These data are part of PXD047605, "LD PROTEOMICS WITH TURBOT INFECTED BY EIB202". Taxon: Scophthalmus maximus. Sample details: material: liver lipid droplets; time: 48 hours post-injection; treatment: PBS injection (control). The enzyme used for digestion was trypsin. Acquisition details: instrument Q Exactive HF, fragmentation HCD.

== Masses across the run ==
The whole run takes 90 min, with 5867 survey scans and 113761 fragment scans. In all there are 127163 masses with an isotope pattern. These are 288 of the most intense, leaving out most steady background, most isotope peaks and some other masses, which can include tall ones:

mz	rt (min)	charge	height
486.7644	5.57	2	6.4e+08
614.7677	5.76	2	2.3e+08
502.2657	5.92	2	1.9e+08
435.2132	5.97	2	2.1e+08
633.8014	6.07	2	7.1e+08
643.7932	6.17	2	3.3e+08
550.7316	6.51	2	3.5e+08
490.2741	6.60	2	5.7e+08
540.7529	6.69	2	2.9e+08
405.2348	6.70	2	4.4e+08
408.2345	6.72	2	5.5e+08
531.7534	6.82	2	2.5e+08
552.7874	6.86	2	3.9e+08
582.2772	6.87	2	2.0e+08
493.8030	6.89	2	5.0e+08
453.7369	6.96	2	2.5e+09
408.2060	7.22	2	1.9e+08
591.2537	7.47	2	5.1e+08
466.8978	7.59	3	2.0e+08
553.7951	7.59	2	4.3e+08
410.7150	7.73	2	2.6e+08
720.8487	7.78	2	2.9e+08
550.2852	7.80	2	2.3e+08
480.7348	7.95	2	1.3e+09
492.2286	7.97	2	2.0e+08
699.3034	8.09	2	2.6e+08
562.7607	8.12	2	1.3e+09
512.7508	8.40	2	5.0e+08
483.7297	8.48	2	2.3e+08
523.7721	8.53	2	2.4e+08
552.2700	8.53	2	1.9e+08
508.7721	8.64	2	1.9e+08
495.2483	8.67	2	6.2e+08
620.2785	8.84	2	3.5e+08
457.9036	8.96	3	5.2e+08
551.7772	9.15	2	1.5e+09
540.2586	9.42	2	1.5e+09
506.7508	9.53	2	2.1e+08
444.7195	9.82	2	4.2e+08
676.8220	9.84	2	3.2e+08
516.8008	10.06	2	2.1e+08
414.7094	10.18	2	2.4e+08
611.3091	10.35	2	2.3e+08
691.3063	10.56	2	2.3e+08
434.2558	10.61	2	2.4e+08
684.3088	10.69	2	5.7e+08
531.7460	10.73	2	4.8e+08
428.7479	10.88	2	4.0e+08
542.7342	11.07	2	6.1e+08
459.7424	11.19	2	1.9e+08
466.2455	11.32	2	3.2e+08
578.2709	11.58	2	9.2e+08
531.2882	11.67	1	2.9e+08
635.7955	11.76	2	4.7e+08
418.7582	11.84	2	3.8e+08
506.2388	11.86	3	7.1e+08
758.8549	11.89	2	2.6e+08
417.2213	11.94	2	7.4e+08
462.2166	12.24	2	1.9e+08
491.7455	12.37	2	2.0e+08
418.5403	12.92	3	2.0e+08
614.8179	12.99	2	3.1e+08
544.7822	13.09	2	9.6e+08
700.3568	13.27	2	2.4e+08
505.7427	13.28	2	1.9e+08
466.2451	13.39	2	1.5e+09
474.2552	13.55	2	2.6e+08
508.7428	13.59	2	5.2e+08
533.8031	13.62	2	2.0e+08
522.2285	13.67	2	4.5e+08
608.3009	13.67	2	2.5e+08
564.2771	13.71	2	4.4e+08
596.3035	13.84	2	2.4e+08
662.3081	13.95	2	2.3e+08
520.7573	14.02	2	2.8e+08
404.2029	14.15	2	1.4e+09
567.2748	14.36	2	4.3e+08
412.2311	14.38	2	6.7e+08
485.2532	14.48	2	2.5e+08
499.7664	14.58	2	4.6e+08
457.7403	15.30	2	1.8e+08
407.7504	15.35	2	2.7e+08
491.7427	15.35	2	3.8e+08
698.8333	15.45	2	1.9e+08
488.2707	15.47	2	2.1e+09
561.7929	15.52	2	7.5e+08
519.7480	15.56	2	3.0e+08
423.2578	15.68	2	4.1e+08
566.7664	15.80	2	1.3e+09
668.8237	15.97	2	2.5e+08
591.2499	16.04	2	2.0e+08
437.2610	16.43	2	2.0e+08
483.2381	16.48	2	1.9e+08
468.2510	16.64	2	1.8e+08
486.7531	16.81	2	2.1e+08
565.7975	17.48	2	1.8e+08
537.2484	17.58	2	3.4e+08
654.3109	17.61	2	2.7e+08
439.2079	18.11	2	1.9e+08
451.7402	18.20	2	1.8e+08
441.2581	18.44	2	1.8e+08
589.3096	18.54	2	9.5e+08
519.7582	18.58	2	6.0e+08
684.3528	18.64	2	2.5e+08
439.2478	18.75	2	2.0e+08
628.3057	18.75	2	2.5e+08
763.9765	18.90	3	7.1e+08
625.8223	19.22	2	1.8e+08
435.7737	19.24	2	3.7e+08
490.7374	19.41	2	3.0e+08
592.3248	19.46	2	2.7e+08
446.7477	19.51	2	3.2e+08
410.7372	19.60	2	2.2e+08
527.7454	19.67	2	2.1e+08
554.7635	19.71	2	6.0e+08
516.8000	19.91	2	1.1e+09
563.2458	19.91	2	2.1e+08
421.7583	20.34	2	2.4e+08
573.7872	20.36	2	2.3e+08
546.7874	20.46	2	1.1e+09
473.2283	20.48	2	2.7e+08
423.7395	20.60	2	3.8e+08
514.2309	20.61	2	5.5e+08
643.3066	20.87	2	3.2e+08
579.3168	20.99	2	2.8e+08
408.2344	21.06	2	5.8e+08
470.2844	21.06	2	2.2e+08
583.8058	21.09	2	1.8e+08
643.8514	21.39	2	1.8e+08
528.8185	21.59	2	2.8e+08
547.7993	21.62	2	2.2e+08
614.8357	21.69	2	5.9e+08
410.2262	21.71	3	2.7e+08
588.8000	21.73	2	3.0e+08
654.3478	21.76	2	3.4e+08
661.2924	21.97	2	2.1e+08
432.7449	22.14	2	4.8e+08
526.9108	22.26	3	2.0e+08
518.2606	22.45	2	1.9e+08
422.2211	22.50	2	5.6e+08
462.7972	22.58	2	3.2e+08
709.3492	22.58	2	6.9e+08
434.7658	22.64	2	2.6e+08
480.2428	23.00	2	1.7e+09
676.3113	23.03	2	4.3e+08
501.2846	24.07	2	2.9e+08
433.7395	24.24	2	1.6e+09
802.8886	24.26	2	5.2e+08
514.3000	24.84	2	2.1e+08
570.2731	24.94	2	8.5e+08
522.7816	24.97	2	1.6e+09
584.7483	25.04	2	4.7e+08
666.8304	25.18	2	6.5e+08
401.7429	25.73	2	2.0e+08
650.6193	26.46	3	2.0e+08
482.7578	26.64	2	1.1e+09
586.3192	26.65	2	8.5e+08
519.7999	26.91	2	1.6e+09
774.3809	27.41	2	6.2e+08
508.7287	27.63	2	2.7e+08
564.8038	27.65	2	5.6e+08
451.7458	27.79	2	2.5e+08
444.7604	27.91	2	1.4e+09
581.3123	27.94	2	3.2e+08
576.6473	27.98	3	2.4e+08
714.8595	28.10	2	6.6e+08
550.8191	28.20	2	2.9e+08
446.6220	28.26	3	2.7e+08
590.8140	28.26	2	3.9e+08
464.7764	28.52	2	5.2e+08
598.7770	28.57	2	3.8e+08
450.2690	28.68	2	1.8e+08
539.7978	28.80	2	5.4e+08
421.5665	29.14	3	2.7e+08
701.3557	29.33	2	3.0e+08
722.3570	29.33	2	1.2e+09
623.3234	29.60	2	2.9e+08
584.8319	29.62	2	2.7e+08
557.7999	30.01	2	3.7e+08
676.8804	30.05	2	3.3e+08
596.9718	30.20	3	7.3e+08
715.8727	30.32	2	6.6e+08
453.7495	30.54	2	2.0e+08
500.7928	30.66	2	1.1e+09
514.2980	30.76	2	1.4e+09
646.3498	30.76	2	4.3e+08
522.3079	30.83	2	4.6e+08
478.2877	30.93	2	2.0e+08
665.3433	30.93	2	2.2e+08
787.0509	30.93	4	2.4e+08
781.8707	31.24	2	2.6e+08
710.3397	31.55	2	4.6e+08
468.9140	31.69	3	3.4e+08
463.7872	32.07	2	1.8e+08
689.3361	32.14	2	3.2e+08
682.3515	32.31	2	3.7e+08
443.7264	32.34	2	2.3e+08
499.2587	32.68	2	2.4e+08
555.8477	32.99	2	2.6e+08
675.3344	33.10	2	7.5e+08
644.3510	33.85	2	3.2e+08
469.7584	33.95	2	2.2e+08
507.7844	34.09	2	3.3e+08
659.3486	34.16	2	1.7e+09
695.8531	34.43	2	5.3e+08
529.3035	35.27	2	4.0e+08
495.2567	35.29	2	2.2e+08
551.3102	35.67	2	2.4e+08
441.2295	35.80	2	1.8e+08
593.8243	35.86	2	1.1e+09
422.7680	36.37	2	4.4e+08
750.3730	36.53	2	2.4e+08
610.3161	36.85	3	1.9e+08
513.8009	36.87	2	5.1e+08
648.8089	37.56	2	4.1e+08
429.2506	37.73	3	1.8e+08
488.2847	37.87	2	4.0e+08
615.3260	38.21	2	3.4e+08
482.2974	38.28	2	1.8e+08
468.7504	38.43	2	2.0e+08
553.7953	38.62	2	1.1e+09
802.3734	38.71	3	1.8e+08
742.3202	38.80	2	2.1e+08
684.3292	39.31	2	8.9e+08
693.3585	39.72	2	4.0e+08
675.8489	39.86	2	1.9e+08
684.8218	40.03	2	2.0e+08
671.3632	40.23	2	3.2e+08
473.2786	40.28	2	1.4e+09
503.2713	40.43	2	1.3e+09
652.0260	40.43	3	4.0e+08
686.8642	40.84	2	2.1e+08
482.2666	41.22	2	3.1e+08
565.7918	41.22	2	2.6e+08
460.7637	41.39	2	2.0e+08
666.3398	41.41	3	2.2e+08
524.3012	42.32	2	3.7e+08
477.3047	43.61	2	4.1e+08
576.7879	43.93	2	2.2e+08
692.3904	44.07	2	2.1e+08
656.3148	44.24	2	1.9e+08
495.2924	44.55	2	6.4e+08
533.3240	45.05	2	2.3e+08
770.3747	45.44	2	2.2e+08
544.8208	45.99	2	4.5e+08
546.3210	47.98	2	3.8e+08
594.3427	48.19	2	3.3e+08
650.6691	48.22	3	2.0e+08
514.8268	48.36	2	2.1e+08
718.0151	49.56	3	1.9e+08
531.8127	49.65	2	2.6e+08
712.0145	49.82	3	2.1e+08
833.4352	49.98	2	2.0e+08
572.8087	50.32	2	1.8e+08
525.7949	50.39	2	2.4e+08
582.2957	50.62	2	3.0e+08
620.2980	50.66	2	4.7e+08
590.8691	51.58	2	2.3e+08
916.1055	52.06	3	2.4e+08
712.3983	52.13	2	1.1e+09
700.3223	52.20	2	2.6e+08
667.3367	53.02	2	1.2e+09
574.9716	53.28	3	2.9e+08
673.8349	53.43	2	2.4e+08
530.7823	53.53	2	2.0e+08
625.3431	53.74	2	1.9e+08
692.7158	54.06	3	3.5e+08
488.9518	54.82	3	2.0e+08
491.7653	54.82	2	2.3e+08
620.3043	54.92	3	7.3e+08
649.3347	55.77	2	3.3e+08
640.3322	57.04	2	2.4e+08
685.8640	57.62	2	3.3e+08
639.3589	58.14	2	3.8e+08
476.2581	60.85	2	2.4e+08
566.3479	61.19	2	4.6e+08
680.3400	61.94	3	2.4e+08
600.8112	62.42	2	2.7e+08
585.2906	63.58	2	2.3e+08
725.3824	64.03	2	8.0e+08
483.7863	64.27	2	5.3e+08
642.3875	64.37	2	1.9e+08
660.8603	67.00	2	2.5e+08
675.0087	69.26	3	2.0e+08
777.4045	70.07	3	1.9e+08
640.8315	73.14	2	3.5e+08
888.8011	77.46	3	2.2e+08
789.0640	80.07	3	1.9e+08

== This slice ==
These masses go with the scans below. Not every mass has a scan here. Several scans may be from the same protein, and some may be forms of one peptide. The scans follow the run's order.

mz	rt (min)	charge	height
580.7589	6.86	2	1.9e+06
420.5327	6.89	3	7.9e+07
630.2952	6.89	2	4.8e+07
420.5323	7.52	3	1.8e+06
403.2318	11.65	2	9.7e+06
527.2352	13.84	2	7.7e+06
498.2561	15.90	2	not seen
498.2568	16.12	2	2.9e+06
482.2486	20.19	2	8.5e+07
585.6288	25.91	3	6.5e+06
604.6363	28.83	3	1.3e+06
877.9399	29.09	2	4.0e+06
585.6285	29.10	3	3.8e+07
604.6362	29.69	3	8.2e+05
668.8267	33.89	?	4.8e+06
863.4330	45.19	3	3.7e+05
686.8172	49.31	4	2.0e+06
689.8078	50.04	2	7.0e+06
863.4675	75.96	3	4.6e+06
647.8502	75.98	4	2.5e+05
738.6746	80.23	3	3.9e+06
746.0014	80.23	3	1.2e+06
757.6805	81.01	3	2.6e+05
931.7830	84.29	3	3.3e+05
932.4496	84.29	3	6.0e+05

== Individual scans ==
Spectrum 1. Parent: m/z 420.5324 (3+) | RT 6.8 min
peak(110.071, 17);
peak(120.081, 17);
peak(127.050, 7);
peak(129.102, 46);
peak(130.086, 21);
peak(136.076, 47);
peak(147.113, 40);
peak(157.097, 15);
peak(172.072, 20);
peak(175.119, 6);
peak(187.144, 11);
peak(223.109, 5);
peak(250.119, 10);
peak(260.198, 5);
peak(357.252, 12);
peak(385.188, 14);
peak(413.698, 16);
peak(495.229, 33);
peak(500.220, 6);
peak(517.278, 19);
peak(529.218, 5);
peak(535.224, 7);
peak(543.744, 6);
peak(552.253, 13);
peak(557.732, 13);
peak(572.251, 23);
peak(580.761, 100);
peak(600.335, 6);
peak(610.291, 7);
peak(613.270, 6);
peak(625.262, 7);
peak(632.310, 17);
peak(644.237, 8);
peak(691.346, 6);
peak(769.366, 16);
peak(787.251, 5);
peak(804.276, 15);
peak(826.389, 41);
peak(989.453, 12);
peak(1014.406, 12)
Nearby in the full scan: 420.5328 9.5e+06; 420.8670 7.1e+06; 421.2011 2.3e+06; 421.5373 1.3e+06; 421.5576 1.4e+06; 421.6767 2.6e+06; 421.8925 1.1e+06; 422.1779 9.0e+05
Identified fragments: y1+ +K 147.113; y2+ +L 260.198; y3+ +P 357.252; y4+ +C(cam) 517.278; y5+ +D 632.310; y6+ +H 769.366; y6++ 385.188; y7+ +G 826.389; y7++ 413.698; y8+ +Y 989.453; y8++ 495.229; y9++ +N 552.253; y10++ +G 580.761; b2+ +VG 157.097; y1-NH3+ 130.086; y9-NH3++ 543.744; y10-NH3++ 572.251; a2+ 129.102; int GN 172.072; imm(H) 110.071; imm(Y) 136.076
Peptide call: VGNYGHDC(cam)PLK
Confidence: very high

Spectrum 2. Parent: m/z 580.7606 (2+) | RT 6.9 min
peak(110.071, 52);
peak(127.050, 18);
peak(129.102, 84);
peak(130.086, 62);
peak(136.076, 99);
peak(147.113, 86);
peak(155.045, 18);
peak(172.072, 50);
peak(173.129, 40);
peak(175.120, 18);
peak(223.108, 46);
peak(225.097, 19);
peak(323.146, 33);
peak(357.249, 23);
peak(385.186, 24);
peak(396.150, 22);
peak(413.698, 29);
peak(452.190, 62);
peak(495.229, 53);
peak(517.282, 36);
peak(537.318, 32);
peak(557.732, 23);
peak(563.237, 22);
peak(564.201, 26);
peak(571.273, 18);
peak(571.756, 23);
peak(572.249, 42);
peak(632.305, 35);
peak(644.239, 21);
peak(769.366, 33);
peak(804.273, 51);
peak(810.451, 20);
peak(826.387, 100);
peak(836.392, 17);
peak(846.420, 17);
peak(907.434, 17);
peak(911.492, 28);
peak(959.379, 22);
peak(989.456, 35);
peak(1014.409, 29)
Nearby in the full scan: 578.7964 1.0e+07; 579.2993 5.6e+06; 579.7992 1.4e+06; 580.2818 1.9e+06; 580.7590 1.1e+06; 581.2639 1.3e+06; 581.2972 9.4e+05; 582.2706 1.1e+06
Compared with scan 1, this peptide measures about 99.07 Da lighter. The peaks in common include that scan's y4+, y5+, y6+, y6++, y7+, y7++, y8+ and y8++.
Identified fragments: y1+ +K 147.113; y3+ +PL 357.249; y4+ +C(cam) 517.282; y5+ +D 632.305; y6+ +H 769.366; y6++ 385.186; y7+ +G 826.387; y7++ 413.698; y8+ +Y 989.456; y8++ 495.229; b2+ +GN 172.072; b6+ 644.239; b7+ +C(cam) 804.273; b9+ +PL 1014.409; y1-H2O+ 129.102; y1-NH3+ 130.086; b2-NH3+ 155.045; precursor-H2O++ 571.756; precursor-NH3++ 572.249; imm(H) 110.071; imm(Y) 136.076
Peptide call: GNYGHDC(cam)PLK
Confidence: very high

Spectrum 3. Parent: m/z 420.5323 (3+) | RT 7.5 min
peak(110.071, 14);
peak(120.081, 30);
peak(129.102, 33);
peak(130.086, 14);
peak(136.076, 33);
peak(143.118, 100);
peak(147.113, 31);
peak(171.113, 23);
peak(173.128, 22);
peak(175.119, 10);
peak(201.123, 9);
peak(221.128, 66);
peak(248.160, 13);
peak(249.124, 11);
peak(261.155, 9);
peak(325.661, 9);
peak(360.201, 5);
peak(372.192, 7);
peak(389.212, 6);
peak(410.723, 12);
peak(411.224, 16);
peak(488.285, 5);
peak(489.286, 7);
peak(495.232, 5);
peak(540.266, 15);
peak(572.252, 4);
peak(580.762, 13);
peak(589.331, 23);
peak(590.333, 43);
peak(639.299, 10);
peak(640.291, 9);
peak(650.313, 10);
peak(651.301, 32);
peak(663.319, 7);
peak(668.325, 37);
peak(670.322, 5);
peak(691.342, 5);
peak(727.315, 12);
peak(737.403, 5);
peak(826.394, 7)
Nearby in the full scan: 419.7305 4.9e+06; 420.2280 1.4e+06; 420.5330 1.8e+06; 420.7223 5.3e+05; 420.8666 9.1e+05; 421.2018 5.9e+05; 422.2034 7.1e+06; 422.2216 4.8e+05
Same precursor as scan 1. The peaks in common include that scan's y1+, y7+, y8++ and y10++.
Identified fragments: y1+ +K 147.113; y7+ 826.394; y8++ +Y 495.232; y10++ +GN 580.762; y1-NH3+ 130.086; y10-NH3++ 572.252; a2+ 129.102; imm(H) 110.071; imm(Y) 136.076
Peptide call: VGNYGHDC(cam)PLK
Confidence: high

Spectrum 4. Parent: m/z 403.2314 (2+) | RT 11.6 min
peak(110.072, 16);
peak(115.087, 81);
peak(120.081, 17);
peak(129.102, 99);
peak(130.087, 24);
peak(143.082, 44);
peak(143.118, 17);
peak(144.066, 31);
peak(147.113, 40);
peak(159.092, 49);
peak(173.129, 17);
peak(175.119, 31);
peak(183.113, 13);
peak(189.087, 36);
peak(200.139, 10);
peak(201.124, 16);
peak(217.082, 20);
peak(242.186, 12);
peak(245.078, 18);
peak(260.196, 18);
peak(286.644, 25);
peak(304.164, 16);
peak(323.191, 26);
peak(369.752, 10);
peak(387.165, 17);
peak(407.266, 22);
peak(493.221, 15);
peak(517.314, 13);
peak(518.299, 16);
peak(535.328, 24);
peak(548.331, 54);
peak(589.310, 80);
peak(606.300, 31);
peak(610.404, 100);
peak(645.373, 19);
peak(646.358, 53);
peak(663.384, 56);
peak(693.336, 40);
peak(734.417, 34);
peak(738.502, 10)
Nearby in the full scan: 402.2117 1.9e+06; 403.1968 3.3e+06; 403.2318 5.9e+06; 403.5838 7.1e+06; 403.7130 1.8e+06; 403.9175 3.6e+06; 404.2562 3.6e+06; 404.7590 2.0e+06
Identified fragments: y1+ +K 147.113; y2+ +L 260.196; y3+ +F 407.266; y4+ +Q 535.328; y5+ +Q 663.384; y6+ +A 734.417; b2+ +AA 143.082; y1-H2O+ 129.102; y1-NH3+ 130.087; y2-H2O+ 242.186; y4-H2O+ 517.314; y4-NH3+ 518.299; y5-NH3+ 646.358; a2+ 115.087; imm(F) 120.081
Peptide call: AAQQFLK
Confidence: very high

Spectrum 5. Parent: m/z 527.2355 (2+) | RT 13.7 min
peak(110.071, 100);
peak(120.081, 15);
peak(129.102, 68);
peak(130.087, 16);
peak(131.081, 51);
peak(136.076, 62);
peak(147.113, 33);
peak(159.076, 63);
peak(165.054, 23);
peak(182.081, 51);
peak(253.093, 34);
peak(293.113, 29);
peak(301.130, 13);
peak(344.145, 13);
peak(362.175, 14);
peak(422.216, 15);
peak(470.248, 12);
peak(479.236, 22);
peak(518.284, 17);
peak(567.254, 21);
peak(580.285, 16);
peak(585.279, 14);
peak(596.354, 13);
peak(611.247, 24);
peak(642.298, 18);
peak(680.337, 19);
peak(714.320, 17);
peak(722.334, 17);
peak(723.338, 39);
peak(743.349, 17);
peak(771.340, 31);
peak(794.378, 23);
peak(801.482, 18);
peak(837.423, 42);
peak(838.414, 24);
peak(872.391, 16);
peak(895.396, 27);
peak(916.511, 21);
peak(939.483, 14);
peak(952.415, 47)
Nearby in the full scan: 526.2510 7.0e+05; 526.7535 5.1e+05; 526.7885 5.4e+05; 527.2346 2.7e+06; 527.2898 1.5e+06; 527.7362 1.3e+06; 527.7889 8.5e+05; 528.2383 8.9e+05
Identified fragments: y1+ +Y 182.081; y4+ +HYE 611.247; y7+ +GNL 895.396; y8+ +G 952.415; b2+ +TG 159.076; b6+ 580.285; b7+ +Y 743.349; b8+ +E 872.391; y2-H2O+ 293.113; a2+ 131.081; int HY 301.130; int GNLH 422.216; imm(H) 110.071; imm(Y) 136.076
Peptide call: TGGNLHYEY
Confidence: very high

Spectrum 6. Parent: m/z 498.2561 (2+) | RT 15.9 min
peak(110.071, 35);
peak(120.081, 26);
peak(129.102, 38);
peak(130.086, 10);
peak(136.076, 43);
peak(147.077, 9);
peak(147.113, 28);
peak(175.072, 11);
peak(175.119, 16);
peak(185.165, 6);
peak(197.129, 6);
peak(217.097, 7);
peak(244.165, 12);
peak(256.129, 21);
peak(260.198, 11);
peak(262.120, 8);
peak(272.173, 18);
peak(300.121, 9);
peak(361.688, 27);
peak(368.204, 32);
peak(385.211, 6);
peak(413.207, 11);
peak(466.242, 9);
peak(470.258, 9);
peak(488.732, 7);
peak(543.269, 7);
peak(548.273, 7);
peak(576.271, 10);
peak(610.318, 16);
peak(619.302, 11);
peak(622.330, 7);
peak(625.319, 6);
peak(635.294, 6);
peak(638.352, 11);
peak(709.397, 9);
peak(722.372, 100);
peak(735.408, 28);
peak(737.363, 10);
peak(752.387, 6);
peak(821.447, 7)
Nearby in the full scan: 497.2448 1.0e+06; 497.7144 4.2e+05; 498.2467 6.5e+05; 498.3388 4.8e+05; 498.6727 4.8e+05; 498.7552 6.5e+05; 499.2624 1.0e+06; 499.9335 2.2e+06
Identified fragments: y1+ +K 147.113; y5+ 625.319; y6+ +P 722.372; y6++ 361.688; y7+ +V 821.447; b2+ +SS 175.072; y1-H2O+ 129.102; y1-NH3+ 130.086; b3-H2O+ 256.129; a2+ 147.077; int VP 197.129; int PSD 300.121; int PSDLY 576.271; imm(Y) 136.076
Peptide call: SSVPSDLYK
Confidence: very high

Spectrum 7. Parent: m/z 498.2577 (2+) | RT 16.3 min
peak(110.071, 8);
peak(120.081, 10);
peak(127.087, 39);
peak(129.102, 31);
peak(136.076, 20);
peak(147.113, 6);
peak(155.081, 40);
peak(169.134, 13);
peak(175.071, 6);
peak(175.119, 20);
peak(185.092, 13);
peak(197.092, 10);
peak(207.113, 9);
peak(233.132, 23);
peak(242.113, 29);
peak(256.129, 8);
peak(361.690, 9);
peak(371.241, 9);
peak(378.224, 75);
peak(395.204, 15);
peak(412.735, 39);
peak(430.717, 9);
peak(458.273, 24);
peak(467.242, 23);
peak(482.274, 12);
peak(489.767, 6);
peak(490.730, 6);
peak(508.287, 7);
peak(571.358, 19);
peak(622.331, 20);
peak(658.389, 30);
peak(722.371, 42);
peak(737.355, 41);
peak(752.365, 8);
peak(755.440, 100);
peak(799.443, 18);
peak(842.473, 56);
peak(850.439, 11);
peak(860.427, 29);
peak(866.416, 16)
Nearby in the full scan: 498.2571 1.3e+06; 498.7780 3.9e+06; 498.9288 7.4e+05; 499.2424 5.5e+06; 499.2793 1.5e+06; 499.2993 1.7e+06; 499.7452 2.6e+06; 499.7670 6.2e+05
Same precursor as scan 6 and at about the same time. Recurring here: scan 6's b2+, y1+, y6+ and y6++.
Identified fragments: y1+ +K 147.113; y6+ 722.371; y6++ 361.690; b2+ +SS 175.071; y1-H2O+ 129.102; b3-H2O+ 256.129; imm(Y) 136.076
Peptide call: SSVPSDLYK
Confidence: high
Apparently also in the isolation window: GPSPSLSPVR [z=2] - b2+ 155.081; y1+ 175.119; b3+ 242.113; y3+ 371.241; y4+ 458.273; y5+ 571.358; y6+ 658.389; y7+ 755.440; y8+ 842.473

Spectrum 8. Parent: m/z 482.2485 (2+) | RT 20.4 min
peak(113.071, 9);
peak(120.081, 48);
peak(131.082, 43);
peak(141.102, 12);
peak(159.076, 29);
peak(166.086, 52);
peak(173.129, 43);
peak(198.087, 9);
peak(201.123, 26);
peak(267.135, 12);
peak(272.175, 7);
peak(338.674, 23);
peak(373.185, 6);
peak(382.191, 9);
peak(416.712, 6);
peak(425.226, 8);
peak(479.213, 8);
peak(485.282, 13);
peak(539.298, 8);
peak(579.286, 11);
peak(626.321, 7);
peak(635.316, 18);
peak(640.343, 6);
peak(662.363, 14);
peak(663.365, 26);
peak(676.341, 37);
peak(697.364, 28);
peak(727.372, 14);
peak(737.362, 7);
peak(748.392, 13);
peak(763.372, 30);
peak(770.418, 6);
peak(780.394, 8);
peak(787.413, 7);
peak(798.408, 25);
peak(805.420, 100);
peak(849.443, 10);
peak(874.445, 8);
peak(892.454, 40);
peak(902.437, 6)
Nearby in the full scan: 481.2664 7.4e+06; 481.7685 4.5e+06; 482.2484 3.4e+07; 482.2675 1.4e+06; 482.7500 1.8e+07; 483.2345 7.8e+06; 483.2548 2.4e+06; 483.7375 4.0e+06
Identified fragments: y1+ +F 166.086; y2+ +T 267.135; y4+ +PD 479.213; y5+ +R 635.316; y6+ +L 748.392; y7+ +G 805.420; y8+ +S 892.454; b2+ +AS 159.076; b5+ +GLR 485.282; b7+ +PD 697.364; b8+ +T 798.408; y7-H2O+ 787.413; y8-H2O+ 874.445; b3-H2O+ 198.087; b8-H2O+ 780.394; a2+ 131.082; a8+ 770.418; imm(F) 120.081
Peptide call: ASGLRPDTF
Confidence: very high

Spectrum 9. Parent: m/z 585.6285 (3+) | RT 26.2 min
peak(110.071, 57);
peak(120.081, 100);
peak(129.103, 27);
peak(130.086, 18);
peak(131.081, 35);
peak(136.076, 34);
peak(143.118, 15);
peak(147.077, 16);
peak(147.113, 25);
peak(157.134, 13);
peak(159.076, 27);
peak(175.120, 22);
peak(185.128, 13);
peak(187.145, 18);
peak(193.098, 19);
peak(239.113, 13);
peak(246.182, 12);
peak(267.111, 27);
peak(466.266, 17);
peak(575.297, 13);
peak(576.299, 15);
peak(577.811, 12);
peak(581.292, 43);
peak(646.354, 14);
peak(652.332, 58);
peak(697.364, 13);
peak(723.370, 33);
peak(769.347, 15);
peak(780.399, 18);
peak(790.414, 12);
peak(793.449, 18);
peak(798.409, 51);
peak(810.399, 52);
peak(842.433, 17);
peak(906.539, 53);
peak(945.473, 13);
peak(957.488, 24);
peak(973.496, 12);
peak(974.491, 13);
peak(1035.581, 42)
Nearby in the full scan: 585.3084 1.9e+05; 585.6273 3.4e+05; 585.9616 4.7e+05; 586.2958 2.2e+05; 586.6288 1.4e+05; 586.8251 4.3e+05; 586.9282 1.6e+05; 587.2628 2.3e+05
Relative to scan 8, this peptide measures about 791.38 Da heavier. Recurring here: scan 8's b2+, b7+ and b8+.
Identified fragments: y1+ +K 147.113; y2+ +V 246.182; y4+ +GY 466.266; y5+ +D 581.292; y6+ +A 652.332; y7+ +A 723.370; y8+ +S 810.399; y16++ 842.433; b2+ +AS 159.076; b7+ 697.364; b8+ +T 798.409; b9+ +F 945.473; y1-H2O+ 129.103; y1-NH3+ 130.086; b8-H2O+ 780.399; a2+ 131.081; imm(F) 120.081; imm(Y) 136.076
Peptide call: ASGLRPDTFSAADGYVK
Confidence: very high

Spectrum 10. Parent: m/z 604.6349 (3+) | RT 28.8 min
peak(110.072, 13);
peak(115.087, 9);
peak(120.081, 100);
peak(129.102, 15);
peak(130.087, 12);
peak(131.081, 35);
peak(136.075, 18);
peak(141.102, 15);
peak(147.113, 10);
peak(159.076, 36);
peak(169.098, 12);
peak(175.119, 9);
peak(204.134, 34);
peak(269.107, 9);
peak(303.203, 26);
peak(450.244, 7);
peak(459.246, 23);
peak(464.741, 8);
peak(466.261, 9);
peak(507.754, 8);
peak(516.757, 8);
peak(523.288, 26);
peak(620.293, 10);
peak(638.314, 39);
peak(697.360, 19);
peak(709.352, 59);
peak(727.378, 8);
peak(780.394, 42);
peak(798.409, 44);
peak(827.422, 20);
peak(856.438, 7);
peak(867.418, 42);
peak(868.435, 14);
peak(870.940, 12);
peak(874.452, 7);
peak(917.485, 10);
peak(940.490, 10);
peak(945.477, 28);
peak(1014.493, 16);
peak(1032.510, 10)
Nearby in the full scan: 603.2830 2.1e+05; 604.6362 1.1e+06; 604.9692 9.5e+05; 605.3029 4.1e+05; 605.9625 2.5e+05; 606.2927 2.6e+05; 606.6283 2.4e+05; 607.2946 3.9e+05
Identified fragments: none
Peptide call: unassigned

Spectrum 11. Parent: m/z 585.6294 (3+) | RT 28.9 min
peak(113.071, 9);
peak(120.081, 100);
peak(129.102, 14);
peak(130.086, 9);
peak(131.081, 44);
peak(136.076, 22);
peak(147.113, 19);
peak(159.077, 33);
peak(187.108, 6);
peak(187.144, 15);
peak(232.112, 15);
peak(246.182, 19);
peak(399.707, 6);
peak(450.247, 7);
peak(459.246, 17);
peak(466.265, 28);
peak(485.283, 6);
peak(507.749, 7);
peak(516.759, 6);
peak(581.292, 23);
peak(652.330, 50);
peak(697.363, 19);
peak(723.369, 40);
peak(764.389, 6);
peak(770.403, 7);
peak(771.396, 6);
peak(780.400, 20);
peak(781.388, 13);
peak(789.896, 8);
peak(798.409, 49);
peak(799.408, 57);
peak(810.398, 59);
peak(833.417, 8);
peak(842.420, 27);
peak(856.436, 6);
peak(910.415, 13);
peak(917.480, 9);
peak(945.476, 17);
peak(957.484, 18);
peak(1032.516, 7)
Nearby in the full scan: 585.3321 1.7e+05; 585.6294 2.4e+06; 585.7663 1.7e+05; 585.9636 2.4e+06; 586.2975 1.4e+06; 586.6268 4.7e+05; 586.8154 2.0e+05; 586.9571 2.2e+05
The same precursor as scan 9, but 3 min later. Recurring here: scan 9's y1+, y2+, y4+, y5+, y6+, y7+, y8+ and y16++.
Identified fragments: y1+ +K 147.113; y2+ +V 246.182; y4+ +GY 466.265; y5+ +D 581.292; y6+ +A 652.330; y7+ +A 723.369; y8+ +S 810.398; y16++ 842.420; b2+ +AS 159.077; b5+ +GLR 485.283; b7+ +PD 697.363; b8+ +T 798.409; b8++ 399.707; b9+ +F 945.476; b10+ +S 1032.516; b10++ 516.759; y1-H2O+ 129.102; y1-NH3+ 130.086; y15-H2O++ 789.896; y16-H2O++ 833.417; b8-H2O+ 780.400; b8-NH3+ 781.388; b10-H2O++ 507.749; a2+ 131.081; a9+ 917.480; imm(F) 120.081; imm(Y) 136.076
Peptide call: ASGLRPDTFSAADGYVK
Confidence: very high

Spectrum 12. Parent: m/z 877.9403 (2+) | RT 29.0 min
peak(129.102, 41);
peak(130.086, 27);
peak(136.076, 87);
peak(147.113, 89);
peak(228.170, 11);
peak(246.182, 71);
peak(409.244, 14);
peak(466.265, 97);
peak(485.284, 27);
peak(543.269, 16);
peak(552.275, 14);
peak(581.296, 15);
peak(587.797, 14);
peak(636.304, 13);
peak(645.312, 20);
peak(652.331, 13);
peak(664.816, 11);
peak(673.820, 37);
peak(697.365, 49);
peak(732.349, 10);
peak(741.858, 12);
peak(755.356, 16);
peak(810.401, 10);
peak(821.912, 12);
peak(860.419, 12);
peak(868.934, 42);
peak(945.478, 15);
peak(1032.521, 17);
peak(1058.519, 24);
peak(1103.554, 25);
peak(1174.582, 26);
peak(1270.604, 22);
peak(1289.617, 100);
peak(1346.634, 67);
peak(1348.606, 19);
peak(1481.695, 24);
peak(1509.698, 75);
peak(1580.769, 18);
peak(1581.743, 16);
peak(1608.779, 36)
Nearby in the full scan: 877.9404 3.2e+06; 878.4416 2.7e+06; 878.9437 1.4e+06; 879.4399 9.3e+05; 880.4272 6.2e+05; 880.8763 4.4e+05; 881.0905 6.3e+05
The same neutral mass as scan 11, in a different charge state and at about the same time. The peaks in common include scan 11's b9+, b10+, y1+, y2+, y4+, y5+, y6+ and y8+.
Identified fragments: y1+ +K 147.113; y2+ +V 246.182; y3+ +Y 409.244; y4+ +G 466.265; y5+ +D 581.296; y6+ +A 652.331; y8+ +SA 810.401; y10+ +TF 1058.519; y12+ +PD 1270.604; b5+ 485.284; b7+ +PD 697.365; b9+ +TF 945.478; b10+ +S 1032.521; b11+ +A 1103.554; b11++ 552.275; b12+ +A 1174.582; b12++ 587.797; b13+ +D 1289.617; b13++ 645.312; b14+ +G 1346.634; b14++ 673.820; b15+ +Y 1509.698; b15++ 755.356; b16+ +V 1608.779; y1-H2O+ 129.102; y1-NH3+ 130.086; y2-H2O+ 228.170; b11-H2O++ 543.269; b13-H2O++ 636.304; b14-H2O++ 664.816; a15+ 1481.695; a16+ 1580.769; precursor-H2O++ 868.934; imm(Y) 136.076
Peptide call: ASGLRPDTFSAADGYVK
Confidence: very high

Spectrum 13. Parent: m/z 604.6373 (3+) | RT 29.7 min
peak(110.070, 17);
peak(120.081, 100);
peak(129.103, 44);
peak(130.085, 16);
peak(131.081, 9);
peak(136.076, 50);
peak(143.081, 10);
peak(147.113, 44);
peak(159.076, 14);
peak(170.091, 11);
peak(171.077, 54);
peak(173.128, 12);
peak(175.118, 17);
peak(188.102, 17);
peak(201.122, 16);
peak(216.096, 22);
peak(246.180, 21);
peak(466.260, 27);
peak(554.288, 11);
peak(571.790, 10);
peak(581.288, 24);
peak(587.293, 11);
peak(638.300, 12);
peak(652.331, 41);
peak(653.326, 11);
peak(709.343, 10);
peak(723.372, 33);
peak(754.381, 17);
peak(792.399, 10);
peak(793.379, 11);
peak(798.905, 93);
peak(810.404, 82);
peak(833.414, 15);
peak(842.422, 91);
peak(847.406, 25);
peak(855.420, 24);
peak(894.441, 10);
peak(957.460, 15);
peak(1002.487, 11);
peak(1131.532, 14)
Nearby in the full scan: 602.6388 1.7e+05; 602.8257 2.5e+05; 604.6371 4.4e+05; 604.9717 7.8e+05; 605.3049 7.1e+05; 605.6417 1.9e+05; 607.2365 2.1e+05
Against scan 11, the neutral mass is about 57.02 Da heavier. Shared peaks include that scan's y1+, y2+, y4+, y5+, y6+, y7+, y8+ and y16++. Moved by the same mass: that scan's b2+ to 216.096, b7+ to 754.381, b8+ to 855.420, b9+ to 1002.487.
Identified fragments: y1+ +K 147.113; y2+ +V 246.180; y4+ +GY 466.260; y5+ +D 581.288; y6+ +A 652.331; y7+ +A 723.372; y8+ +S 810.404; y9+ +F 957.460; y15++ 798.905; y16++ +S 842.422; b2+ +(cam)-AS 216.096; b7+ 754.381; b8+ +T 855.420; b9+ +F 1002.487; y1-H2O+ 129.103; y1-NH3+ 130.085; y8-H2O+ 792.399; y8-NH3+ 793.379; y16-H2O++ 833.414; b11-H2O++ 571.790; a2+ 188.102; int SA-CO 131.081; int AA 143.081; int SA 159.076; imm(F) 120.081; imm(Y) 136.076
Peptide call: (cam)-ASGLRPDTFSAADGYVK
Confidence: moderate

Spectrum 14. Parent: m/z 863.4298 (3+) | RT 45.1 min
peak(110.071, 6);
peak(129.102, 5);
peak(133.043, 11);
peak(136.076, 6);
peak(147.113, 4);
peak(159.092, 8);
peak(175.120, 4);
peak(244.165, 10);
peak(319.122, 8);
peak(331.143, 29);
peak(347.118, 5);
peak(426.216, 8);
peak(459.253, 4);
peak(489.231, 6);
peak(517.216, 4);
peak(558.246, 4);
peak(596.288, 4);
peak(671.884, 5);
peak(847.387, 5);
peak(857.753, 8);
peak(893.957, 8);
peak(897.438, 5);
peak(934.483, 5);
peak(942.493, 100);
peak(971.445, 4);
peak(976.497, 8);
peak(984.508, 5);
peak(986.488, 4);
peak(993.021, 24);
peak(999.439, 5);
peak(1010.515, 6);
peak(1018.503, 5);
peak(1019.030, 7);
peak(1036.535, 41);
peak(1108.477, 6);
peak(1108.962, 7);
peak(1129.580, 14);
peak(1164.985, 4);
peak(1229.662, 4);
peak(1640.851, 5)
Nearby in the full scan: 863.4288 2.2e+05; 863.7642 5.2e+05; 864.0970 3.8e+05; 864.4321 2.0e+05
Identified fragments: y1+ +K 147.113; y2+ +P 244.165; y4+ +TN 459.253; y9+ 976.497; y11+ +PR 1229.662; y12++ +L 671.884; y17++ 893.957; y18++ +P 942.493; y19++ +T 993.021; y20++ +S 1036.535; y21++ +W 1129.580; b3+ +LGC(cam) 331.143; b4+ +W 517.216; y1-H2O+ 129.102; y19-NH3++ 984.508; a4+ 489.231; precursor-NH3+++ 857.753; int C(cam)W-CO 319.122; int C(cam)W 347.118; imm(C(cam)) 133.043; imm(W) 159.092
Peptide call: LGC(cam)WSTPGGC(cam)GILPRPPPPETNPK
Confidence: high

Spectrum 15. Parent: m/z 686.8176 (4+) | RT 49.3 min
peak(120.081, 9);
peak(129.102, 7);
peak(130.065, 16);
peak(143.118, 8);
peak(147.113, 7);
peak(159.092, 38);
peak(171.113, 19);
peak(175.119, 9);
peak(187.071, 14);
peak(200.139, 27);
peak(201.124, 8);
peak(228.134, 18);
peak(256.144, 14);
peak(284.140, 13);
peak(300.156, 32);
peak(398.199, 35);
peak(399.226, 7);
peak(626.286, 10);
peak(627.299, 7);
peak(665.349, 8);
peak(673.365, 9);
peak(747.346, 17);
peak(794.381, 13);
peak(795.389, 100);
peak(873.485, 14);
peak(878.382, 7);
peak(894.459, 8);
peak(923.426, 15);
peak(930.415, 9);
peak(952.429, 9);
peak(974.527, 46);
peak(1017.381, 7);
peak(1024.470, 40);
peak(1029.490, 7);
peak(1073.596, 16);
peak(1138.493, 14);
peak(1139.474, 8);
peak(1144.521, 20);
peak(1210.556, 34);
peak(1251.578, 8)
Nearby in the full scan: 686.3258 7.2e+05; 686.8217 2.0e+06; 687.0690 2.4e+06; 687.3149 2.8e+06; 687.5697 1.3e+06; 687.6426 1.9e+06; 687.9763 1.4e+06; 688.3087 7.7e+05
Identified fragments: y1+ +K 147.113; y5+ 665.349; y6+ +E 794.381; y7+ +E 923.426; y8+ +T 1024.470; y9+ +W 1210.556; y11++ +PW 747.346; b2+ +LG 171.113; b3+ +E 300.156; b12+ 1251.578; b12++ 626.286; y1-H2O+ 129.102; a2+ 143.118; imm(F) 120.081; imm(W) 159.092
Peptide call: LGETSVNHNNANPWWTEEFSHFK
Confidence: high
Apparently also in the isolation window: DALVTSLQEQLR [z=2] - y1+ 175.119; b2+ 187.071; b4+ 399.226; y5+ 673.365; y8+ 974.527; y9+ 1073.596

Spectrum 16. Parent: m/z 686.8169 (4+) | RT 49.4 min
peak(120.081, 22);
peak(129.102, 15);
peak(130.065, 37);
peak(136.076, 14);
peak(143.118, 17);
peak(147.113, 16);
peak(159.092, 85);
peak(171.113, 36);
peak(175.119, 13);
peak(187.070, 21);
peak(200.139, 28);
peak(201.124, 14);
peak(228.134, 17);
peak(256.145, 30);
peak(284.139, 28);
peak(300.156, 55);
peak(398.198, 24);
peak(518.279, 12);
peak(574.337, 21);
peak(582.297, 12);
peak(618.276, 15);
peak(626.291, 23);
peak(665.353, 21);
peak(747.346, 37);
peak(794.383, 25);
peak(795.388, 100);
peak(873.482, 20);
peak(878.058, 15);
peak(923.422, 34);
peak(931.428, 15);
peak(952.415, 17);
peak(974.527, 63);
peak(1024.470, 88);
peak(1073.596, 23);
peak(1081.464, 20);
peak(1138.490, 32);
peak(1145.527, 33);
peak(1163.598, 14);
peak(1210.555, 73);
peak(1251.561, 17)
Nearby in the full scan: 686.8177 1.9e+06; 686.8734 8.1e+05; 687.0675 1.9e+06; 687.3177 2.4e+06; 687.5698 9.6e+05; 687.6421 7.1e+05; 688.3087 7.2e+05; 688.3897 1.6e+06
Same precursor as scan 15 and at about the same time. Shared peaks include scan 15's b12+, b12++, y1+, y6+, y7+, y8+, y9+ and y11++.
Identified fragments: y1+ +K 147.113; y4+ +SHF 518.279; y6+ +EF 794.383; y7+ +E 923.422; y8+ +T 1024.470; y9+ +W 1210.555; y11++ +PW 747.346; b2+ +LG 171.113; b3+ +E 300.156; b12+ 1251.561; b12++ 626.291; y1-H2O+ 129.102; a2+ 143.118; int GE 187.070; int PW-CO 256.145; int PW 284.139; imm(F) 120.081; imm(W) 159.092
Peptide call: LGETSVNHNNANPWWTEEFSHFK
Confidence: high

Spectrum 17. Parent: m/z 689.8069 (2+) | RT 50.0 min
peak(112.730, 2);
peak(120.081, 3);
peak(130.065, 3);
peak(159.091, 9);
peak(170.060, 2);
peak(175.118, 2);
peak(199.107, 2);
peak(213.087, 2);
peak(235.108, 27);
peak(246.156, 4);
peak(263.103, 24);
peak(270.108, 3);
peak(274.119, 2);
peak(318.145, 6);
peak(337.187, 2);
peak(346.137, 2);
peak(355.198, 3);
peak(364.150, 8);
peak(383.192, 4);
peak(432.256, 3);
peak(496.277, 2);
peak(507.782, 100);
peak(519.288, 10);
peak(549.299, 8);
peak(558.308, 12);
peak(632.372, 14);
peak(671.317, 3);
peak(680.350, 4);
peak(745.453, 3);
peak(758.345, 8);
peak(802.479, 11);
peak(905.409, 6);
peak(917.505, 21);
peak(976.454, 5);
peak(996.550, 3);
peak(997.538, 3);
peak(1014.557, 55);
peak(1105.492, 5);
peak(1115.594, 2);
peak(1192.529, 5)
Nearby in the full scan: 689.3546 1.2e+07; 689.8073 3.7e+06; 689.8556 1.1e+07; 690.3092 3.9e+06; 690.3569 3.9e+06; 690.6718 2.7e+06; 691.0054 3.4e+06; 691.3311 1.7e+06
Identified fragments: y1+ +R 175.118; y2+ +A 246.156; y5+ +YFD 671.317; y6+ +S 758.345; y7+ +F 905.409; y8+ +A 976.454; y9+ +E 1105.492; y10+ +S 1192.529; b2+ +WS 274.119; imm(F) 120.081; imm(W) 159.091
Peptide call: WSEAFSYFDAR
Confidence: high

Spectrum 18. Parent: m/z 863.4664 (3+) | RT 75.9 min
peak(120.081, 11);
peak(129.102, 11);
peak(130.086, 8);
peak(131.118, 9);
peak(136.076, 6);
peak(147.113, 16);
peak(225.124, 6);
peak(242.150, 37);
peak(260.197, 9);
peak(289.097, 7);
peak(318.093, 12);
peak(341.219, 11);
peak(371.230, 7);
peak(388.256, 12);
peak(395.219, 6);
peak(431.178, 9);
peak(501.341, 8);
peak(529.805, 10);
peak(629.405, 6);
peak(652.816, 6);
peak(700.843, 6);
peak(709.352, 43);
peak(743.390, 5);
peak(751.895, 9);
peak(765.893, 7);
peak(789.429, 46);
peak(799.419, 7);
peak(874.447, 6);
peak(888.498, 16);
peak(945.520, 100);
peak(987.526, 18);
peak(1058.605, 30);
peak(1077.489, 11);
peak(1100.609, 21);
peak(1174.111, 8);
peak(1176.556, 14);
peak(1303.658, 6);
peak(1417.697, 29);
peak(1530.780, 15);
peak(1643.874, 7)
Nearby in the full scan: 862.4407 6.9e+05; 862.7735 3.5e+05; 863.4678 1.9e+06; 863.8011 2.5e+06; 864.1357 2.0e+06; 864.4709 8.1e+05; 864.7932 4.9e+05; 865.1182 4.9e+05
Identified fragments: y1+ +K 147.113; y2+ +I 260.197; y3+ +Q 388.256; y4+ +I 501.341; y6+ +C(cam)Q 789.429; y6++ 395.219; y7+ +V 888.498; y8+ +G 945.520; y9+ +L 1058.605; y9++ 529.805; y20++ 1174.111; b2+ +LQ 242.150; b3+ +V 341.219; b7+ 874.447; b8+ +L 987.526; b9+ +L 1100.609; b12+ +SDD 1417.697; b12++ 709.352; b13+ +L 1530.780; b13++ 765.893; b14+ +L 1643.874; y1-H2O+ 129.102; y1-NH3+ 130.086; y3-NH3+ 371.230; b2-NH3+ 225.124; b12-NH3++ 700.843; int C(cam)Q 289.097; int SDD 318.093; int LSDD 431.178; imm(F) 120.081
Peptide call: LQVFDRDLLSDDLLGVC(cam)QIQIK
Confidence: very high

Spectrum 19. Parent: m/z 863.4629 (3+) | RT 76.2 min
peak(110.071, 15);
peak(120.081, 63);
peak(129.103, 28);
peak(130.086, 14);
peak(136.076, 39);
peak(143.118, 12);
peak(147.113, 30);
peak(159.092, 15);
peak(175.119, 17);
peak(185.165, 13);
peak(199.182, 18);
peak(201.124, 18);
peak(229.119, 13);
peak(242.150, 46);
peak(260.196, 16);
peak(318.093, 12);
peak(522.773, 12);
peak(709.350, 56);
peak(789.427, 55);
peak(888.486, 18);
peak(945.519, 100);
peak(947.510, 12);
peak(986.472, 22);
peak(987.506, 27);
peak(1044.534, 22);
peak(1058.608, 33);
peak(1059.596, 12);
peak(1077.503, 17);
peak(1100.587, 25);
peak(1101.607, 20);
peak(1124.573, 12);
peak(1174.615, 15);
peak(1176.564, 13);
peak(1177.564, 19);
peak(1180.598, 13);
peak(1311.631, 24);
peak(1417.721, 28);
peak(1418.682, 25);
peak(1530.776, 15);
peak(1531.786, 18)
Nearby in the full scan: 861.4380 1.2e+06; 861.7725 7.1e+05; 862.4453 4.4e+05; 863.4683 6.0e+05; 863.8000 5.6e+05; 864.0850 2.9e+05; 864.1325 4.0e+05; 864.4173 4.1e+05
Same precursor as scan 18 and at about the same time. Recurring here: that scan's b12++, b13+, y1+, y2+, y6+, y7+, y8+ and y9+.
Identified fragments: y1+ +K 147.113; y2+ +I 260.196; y6+ 789.427; y7+ +V 888.486; y8+ +G 945.519; y9+ +L 1058.608; y19++ 1124.573; b2+ +LQ 242.150; b12++ 709.350; b13+ +L 1530.776; b18++ 1044.534; y1-H2O+ 129.103; y1-NH3+ 130.086; int LS 201.124; int DL 229.119; int SDD 318.093; imm(F) 120.081; b13+ iso1 1531.786
Peptide call: LQVFDRDLLSDDLLGVC(cam)QIQIK
Confidence: high

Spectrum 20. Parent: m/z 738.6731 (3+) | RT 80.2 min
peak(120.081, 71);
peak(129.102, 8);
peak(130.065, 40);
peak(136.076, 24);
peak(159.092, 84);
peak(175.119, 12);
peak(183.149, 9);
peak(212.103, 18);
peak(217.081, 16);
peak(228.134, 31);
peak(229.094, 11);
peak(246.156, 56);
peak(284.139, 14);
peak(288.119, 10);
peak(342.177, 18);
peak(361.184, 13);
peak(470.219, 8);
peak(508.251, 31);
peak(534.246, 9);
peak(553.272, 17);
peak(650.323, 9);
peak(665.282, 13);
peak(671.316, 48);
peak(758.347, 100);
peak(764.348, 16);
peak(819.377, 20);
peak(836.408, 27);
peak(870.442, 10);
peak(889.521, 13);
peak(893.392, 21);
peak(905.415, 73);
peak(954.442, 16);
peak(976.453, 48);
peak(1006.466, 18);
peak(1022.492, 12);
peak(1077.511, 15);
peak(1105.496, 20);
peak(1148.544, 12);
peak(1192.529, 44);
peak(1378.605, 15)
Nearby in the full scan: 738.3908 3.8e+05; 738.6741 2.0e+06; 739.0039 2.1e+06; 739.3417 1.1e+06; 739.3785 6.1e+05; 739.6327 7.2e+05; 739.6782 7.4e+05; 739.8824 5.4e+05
Against scan 17, the neutral mass is about 835.40 Da heavier. Recurring here: scan 17's y1+, y2+, y5+, y6+, y7+, y8+, y9+ and y10+.
Identified fragments: y1+ +R 175.119; y2+ +A 246.156; y3+ +D 361.184; y4+ +F 508.251; y5+ +Y 671.316; y6+ +S 758.347; y7+ +F 905.415; y8+ +A 976.453; y9+ +E 1105.496; y10+ +S 1192.529; y11+ +W 1378.605; b2+ +LN 228.134; b3+ +N 342.177; b5+ +PN 553.272; b6+ +P 650.323; b7+ +W 836.408; b8+ +W 1022.492; b7-NH3+ 819.377; int NP 212.103; int SE 217.081; int NN 229.094; int PW 284.139; int SEA 288.119; int PWW 470.219; imm(F) 120.081; imm(Y) 136.076; imm(W) 159.092
Peptide call: LNNPNPWWSEAFSYFDAR
Confidence: very high

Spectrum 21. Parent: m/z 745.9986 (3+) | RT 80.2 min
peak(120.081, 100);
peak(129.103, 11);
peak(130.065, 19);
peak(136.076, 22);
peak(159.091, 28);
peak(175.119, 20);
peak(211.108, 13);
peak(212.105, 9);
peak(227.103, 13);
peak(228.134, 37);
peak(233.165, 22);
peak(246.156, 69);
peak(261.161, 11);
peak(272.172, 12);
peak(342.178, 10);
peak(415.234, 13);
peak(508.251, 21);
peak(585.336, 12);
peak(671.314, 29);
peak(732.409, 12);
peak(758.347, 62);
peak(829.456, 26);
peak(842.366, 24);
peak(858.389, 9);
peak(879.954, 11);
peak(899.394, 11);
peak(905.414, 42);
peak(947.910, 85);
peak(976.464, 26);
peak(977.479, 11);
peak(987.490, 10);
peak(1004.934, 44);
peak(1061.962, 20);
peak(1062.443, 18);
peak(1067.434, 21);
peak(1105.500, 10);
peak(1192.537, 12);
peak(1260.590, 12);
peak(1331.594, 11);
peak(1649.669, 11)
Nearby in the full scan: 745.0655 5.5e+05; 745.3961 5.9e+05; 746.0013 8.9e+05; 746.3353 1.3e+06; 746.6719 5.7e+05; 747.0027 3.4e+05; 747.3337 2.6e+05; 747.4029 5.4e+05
Identified fragments: none
Peptide call: unassigned

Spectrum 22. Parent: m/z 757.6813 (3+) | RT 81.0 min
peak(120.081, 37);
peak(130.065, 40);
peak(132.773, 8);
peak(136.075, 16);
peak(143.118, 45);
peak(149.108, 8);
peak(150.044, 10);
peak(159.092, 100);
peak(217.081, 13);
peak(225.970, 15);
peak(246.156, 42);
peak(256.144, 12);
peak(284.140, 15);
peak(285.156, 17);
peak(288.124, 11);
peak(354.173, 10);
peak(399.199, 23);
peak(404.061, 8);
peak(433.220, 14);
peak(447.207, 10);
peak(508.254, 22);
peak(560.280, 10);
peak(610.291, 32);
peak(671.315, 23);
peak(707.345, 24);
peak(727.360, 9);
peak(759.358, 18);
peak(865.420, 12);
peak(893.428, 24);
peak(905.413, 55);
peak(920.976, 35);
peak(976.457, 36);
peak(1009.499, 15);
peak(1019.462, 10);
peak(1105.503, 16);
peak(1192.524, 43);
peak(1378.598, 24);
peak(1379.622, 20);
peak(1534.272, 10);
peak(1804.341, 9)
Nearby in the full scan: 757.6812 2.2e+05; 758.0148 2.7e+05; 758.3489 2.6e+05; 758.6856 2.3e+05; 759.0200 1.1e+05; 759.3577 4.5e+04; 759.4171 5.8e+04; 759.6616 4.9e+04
Compared with scan 20, the neutral mass is about 57.02 Da heavier. Recurring here: that scan's y2+, y4+, y5+, y7+, y8+, y9+, y10+ and y11+. Moved by the same mass: that scan's b2+ to 285.156, b3+ to 399.199, b5+ to 610.291, b6+ to 707.345, b7+ to 893.428.
Identified fragments: y2+ +AR 246.156; y4+ +FD 508.254; y5+ +Y 671.315; y7+ +FS 905.413; y8+ +A 976.457; y9+ +E 1105.503; y10+ +S 1192.524; y11+ +W 1378.598; b2+ +(cam)-LN 285.156; b3+ +N 399.199; b5+ +PN 610.291; b6+ +P 707.345; b7+ +W 893.428; a1+ 143.118; int SE 217.081; int PW-CO 256.144; int PW 284.140; imm(F) 120.081; imm(Y) 136.075; imm(W) 159.092
Peptide call: (cam)-LNNPNPWWSEAFSYFDAR
Confidence: moderate

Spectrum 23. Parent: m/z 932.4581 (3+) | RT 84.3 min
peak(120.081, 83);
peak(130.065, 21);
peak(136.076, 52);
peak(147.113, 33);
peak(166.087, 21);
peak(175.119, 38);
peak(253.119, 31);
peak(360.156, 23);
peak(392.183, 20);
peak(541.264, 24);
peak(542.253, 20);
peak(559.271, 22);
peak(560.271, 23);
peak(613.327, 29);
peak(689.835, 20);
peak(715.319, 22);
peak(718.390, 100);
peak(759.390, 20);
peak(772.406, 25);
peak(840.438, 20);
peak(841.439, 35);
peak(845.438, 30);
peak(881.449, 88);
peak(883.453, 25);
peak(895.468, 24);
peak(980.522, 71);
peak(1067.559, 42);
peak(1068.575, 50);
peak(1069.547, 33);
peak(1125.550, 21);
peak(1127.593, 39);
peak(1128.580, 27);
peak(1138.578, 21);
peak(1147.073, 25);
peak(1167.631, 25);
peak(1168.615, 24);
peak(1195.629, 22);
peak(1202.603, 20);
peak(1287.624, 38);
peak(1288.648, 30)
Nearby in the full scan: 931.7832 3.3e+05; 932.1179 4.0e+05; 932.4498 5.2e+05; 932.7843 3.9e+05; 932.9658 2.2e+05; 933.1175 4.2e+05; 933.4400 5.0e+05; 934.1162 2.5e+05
Identified fragments: y1+ +K 147.113; y6+ 840.438; y8+ +NI 1067.559; y14++ 883.453; b5+ 559.271; b5-H2O+ 541.264; imm(F) 120.081; b5+ iso1 560.271; y6+ iso1 841.439
Peptide call: QTEVTPQDENEENLVNIFNFWVK at M+2
Confidence: low

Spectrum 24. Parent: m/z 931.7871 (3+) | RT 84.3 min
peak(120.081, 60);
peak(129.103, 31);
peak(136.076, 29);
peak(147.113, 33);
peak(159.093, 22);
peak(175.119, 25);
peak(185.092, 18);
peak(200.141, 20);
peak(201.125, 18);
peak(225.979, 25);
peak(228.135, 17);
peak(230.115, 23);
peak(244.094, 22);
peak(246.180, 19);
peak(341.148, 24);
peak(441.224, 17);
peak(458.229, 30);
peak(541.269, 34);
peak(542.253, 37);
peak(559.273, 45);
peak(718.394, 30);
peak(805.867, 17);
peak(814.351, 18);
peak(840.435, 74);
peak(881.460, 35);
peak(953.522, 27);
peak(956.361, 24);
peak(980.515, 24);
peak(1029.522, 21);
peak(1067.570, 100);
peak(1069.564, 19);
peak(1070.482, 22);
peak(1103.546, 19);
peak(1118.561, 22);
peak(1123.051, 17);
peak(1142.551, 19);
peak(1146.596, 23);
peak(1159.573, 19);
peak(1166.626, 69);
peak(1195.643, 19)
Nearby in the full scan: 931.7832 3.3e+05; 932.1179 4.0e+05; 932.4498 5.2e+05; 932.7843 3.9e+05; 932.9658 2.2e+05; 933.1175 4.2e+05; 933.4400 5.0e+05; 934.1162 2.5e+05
Identified fragments: y1+ +K 147.113; y2+ +V 246.180; y6+ 840.435; y7+ +I 953.522; y8+ +N 1067.570; y9+ +V 1166.626; b2+ +QT 230.115; b4+ +EV 458.229; b5+ +T 559.273; y1-H2O+ 129.103; y19-H2O++ 1159.573; b3-H2O+ 341.148; b5-H2O+ 541.269; b5-NH3+ 542.253; int NL-CO 200.141; int VT 201.125; int NL 228.135; int QD 244.094; imm(F) 120.081; imm(W) 159.093
Peptide call: QTEVTPQDENEENLVNIFNFWVK
Confidence: high

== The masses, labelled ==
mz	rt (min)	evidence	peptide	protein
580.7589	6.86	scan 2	GNYGHDC(cam)PLK	C2 domain-containing protein (A0A6A4SEZ8)
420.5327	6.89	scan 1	VGNYGHDC(cam)PLK	C2 domain-containing protein (A0A6A4SEZ8)
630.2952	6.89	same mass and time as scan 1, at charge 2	VGNYGHDC(cam)PLK	C2 domain-containing protein (A0A6A4SEZ8)
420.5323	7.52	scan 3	VGNYGHDC(cam)PLK	C2 domain-containing protein (A0A6A4SEZ8)
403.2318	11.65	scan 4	AAQQFLK	Putative nucleolar and coiled-body phosphoprotein 1-like (A0A2U9CC87)
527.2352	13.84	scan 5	TGGNLHYEY	C2 domain-containing protein (A0A6A4SEZ8)
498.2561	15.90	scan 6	SSVPSDLYK	Putative nucleolar and coiled-body phosphoprotein 1-like (A0A2U9CC87)
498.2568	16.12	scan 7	SSVPSDLYK	Putative nucleolar and coiled-body phosphoprotein 1-like (A0A2U9CC87)
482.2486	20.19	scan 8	ASGLRPDTF	C2 domain-containing protein (A0A6A4SEZ8)
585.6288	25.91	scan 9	ASGLRPDTFSAADGYVK	C2 domain-containing protein (A0A6A4SEZ8)
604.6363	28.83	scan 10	unlabelled	-
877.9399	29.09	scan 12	ASGLRPDTFSAADGYVK	C2 domain-containing protein (A0A6A4SEZ8)
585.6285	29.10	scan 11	ASGLRPDTFSAADGYVK	C2 domain-containing protein (A0A6A4SEZ8)
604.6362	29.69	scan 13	(cam)-ASGLRPDTFSAADGYVK (uncertain)	C2 domain-containing protein (A0A6A4SEZ8), if the peptide is right
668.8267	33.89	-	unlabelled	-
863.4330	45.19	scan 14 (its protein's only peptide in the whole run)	LGC(cam)WSTPGGC(cam)GILPRPPPPETNPK	Uncharacterized protein (A0A2U9BIK1) (rests on one peptide)
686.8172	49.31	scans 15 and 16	LGETSVNHNNANPWWTEEFSHFK	C2 domain-containing protein (A0A6A4SEZ8)
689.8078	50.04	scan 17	WSEAFSYFDAR	C2 domain-containing protein (A0A6A4SEZ8)
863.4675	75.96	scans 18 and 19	LQVFDRDLLSDDLLGVC(cam)QIQIK	C2 domain-containing protein (A0A6A4SEZ8)
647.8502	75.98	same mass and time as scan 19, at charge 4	LQVFDRDLLSDDLLGVC(cam)QIQIK	C2 domain-containing protein (A0A6A4SEZ8)
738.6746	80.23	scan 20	LNNPNPWWSEAFSYFDAR	C2 domain-containing protein (A0A6A4SEZ8)
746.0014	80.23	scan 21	unlabelled	-
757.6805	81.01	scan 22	(cam)-LNNPNPWWSEAFSYFDAR (uncertain)	C2 domain-containing protein (A0A6A4SEZ8), if the peptide is right
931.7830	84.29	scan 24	QTEVTPQDENEENLVNIFNFWVK	Putative nucleolar and coiled-body phosphoprotein 1-like (A0A2U9CC87)
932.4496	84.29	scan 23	QTEVTPQDENEENLVNIFNFWVK at M+2 (uncertain)	Putative nucleolar and coiled-body phosphoprotein 1-like (A0A2U9CC87), if the peptide is right

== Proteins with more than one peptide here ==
- Scans 1, 2, 3, 5, 8, 9, 11, 12, 15, 16, 17, 18, 19 and 20: 9 peptides of C2 domain-containing protein (F2P81_013782, A0A6A4SEZ8). These scans cover residues 133-155, 231-247, 262-279 and 286-327 of its 331 residues. Scans 13 and 22 may belong here too.
- Scans 4, 6, 7 and 24: 3 peptides of Putative nucleolar and coiled-body phosphoprotein 1-like (SMAX5B_016854, A0A2U9CC87). These scans cover residues 5-13 and 27-56 of its 996 residues. Scan 23 may belong here too.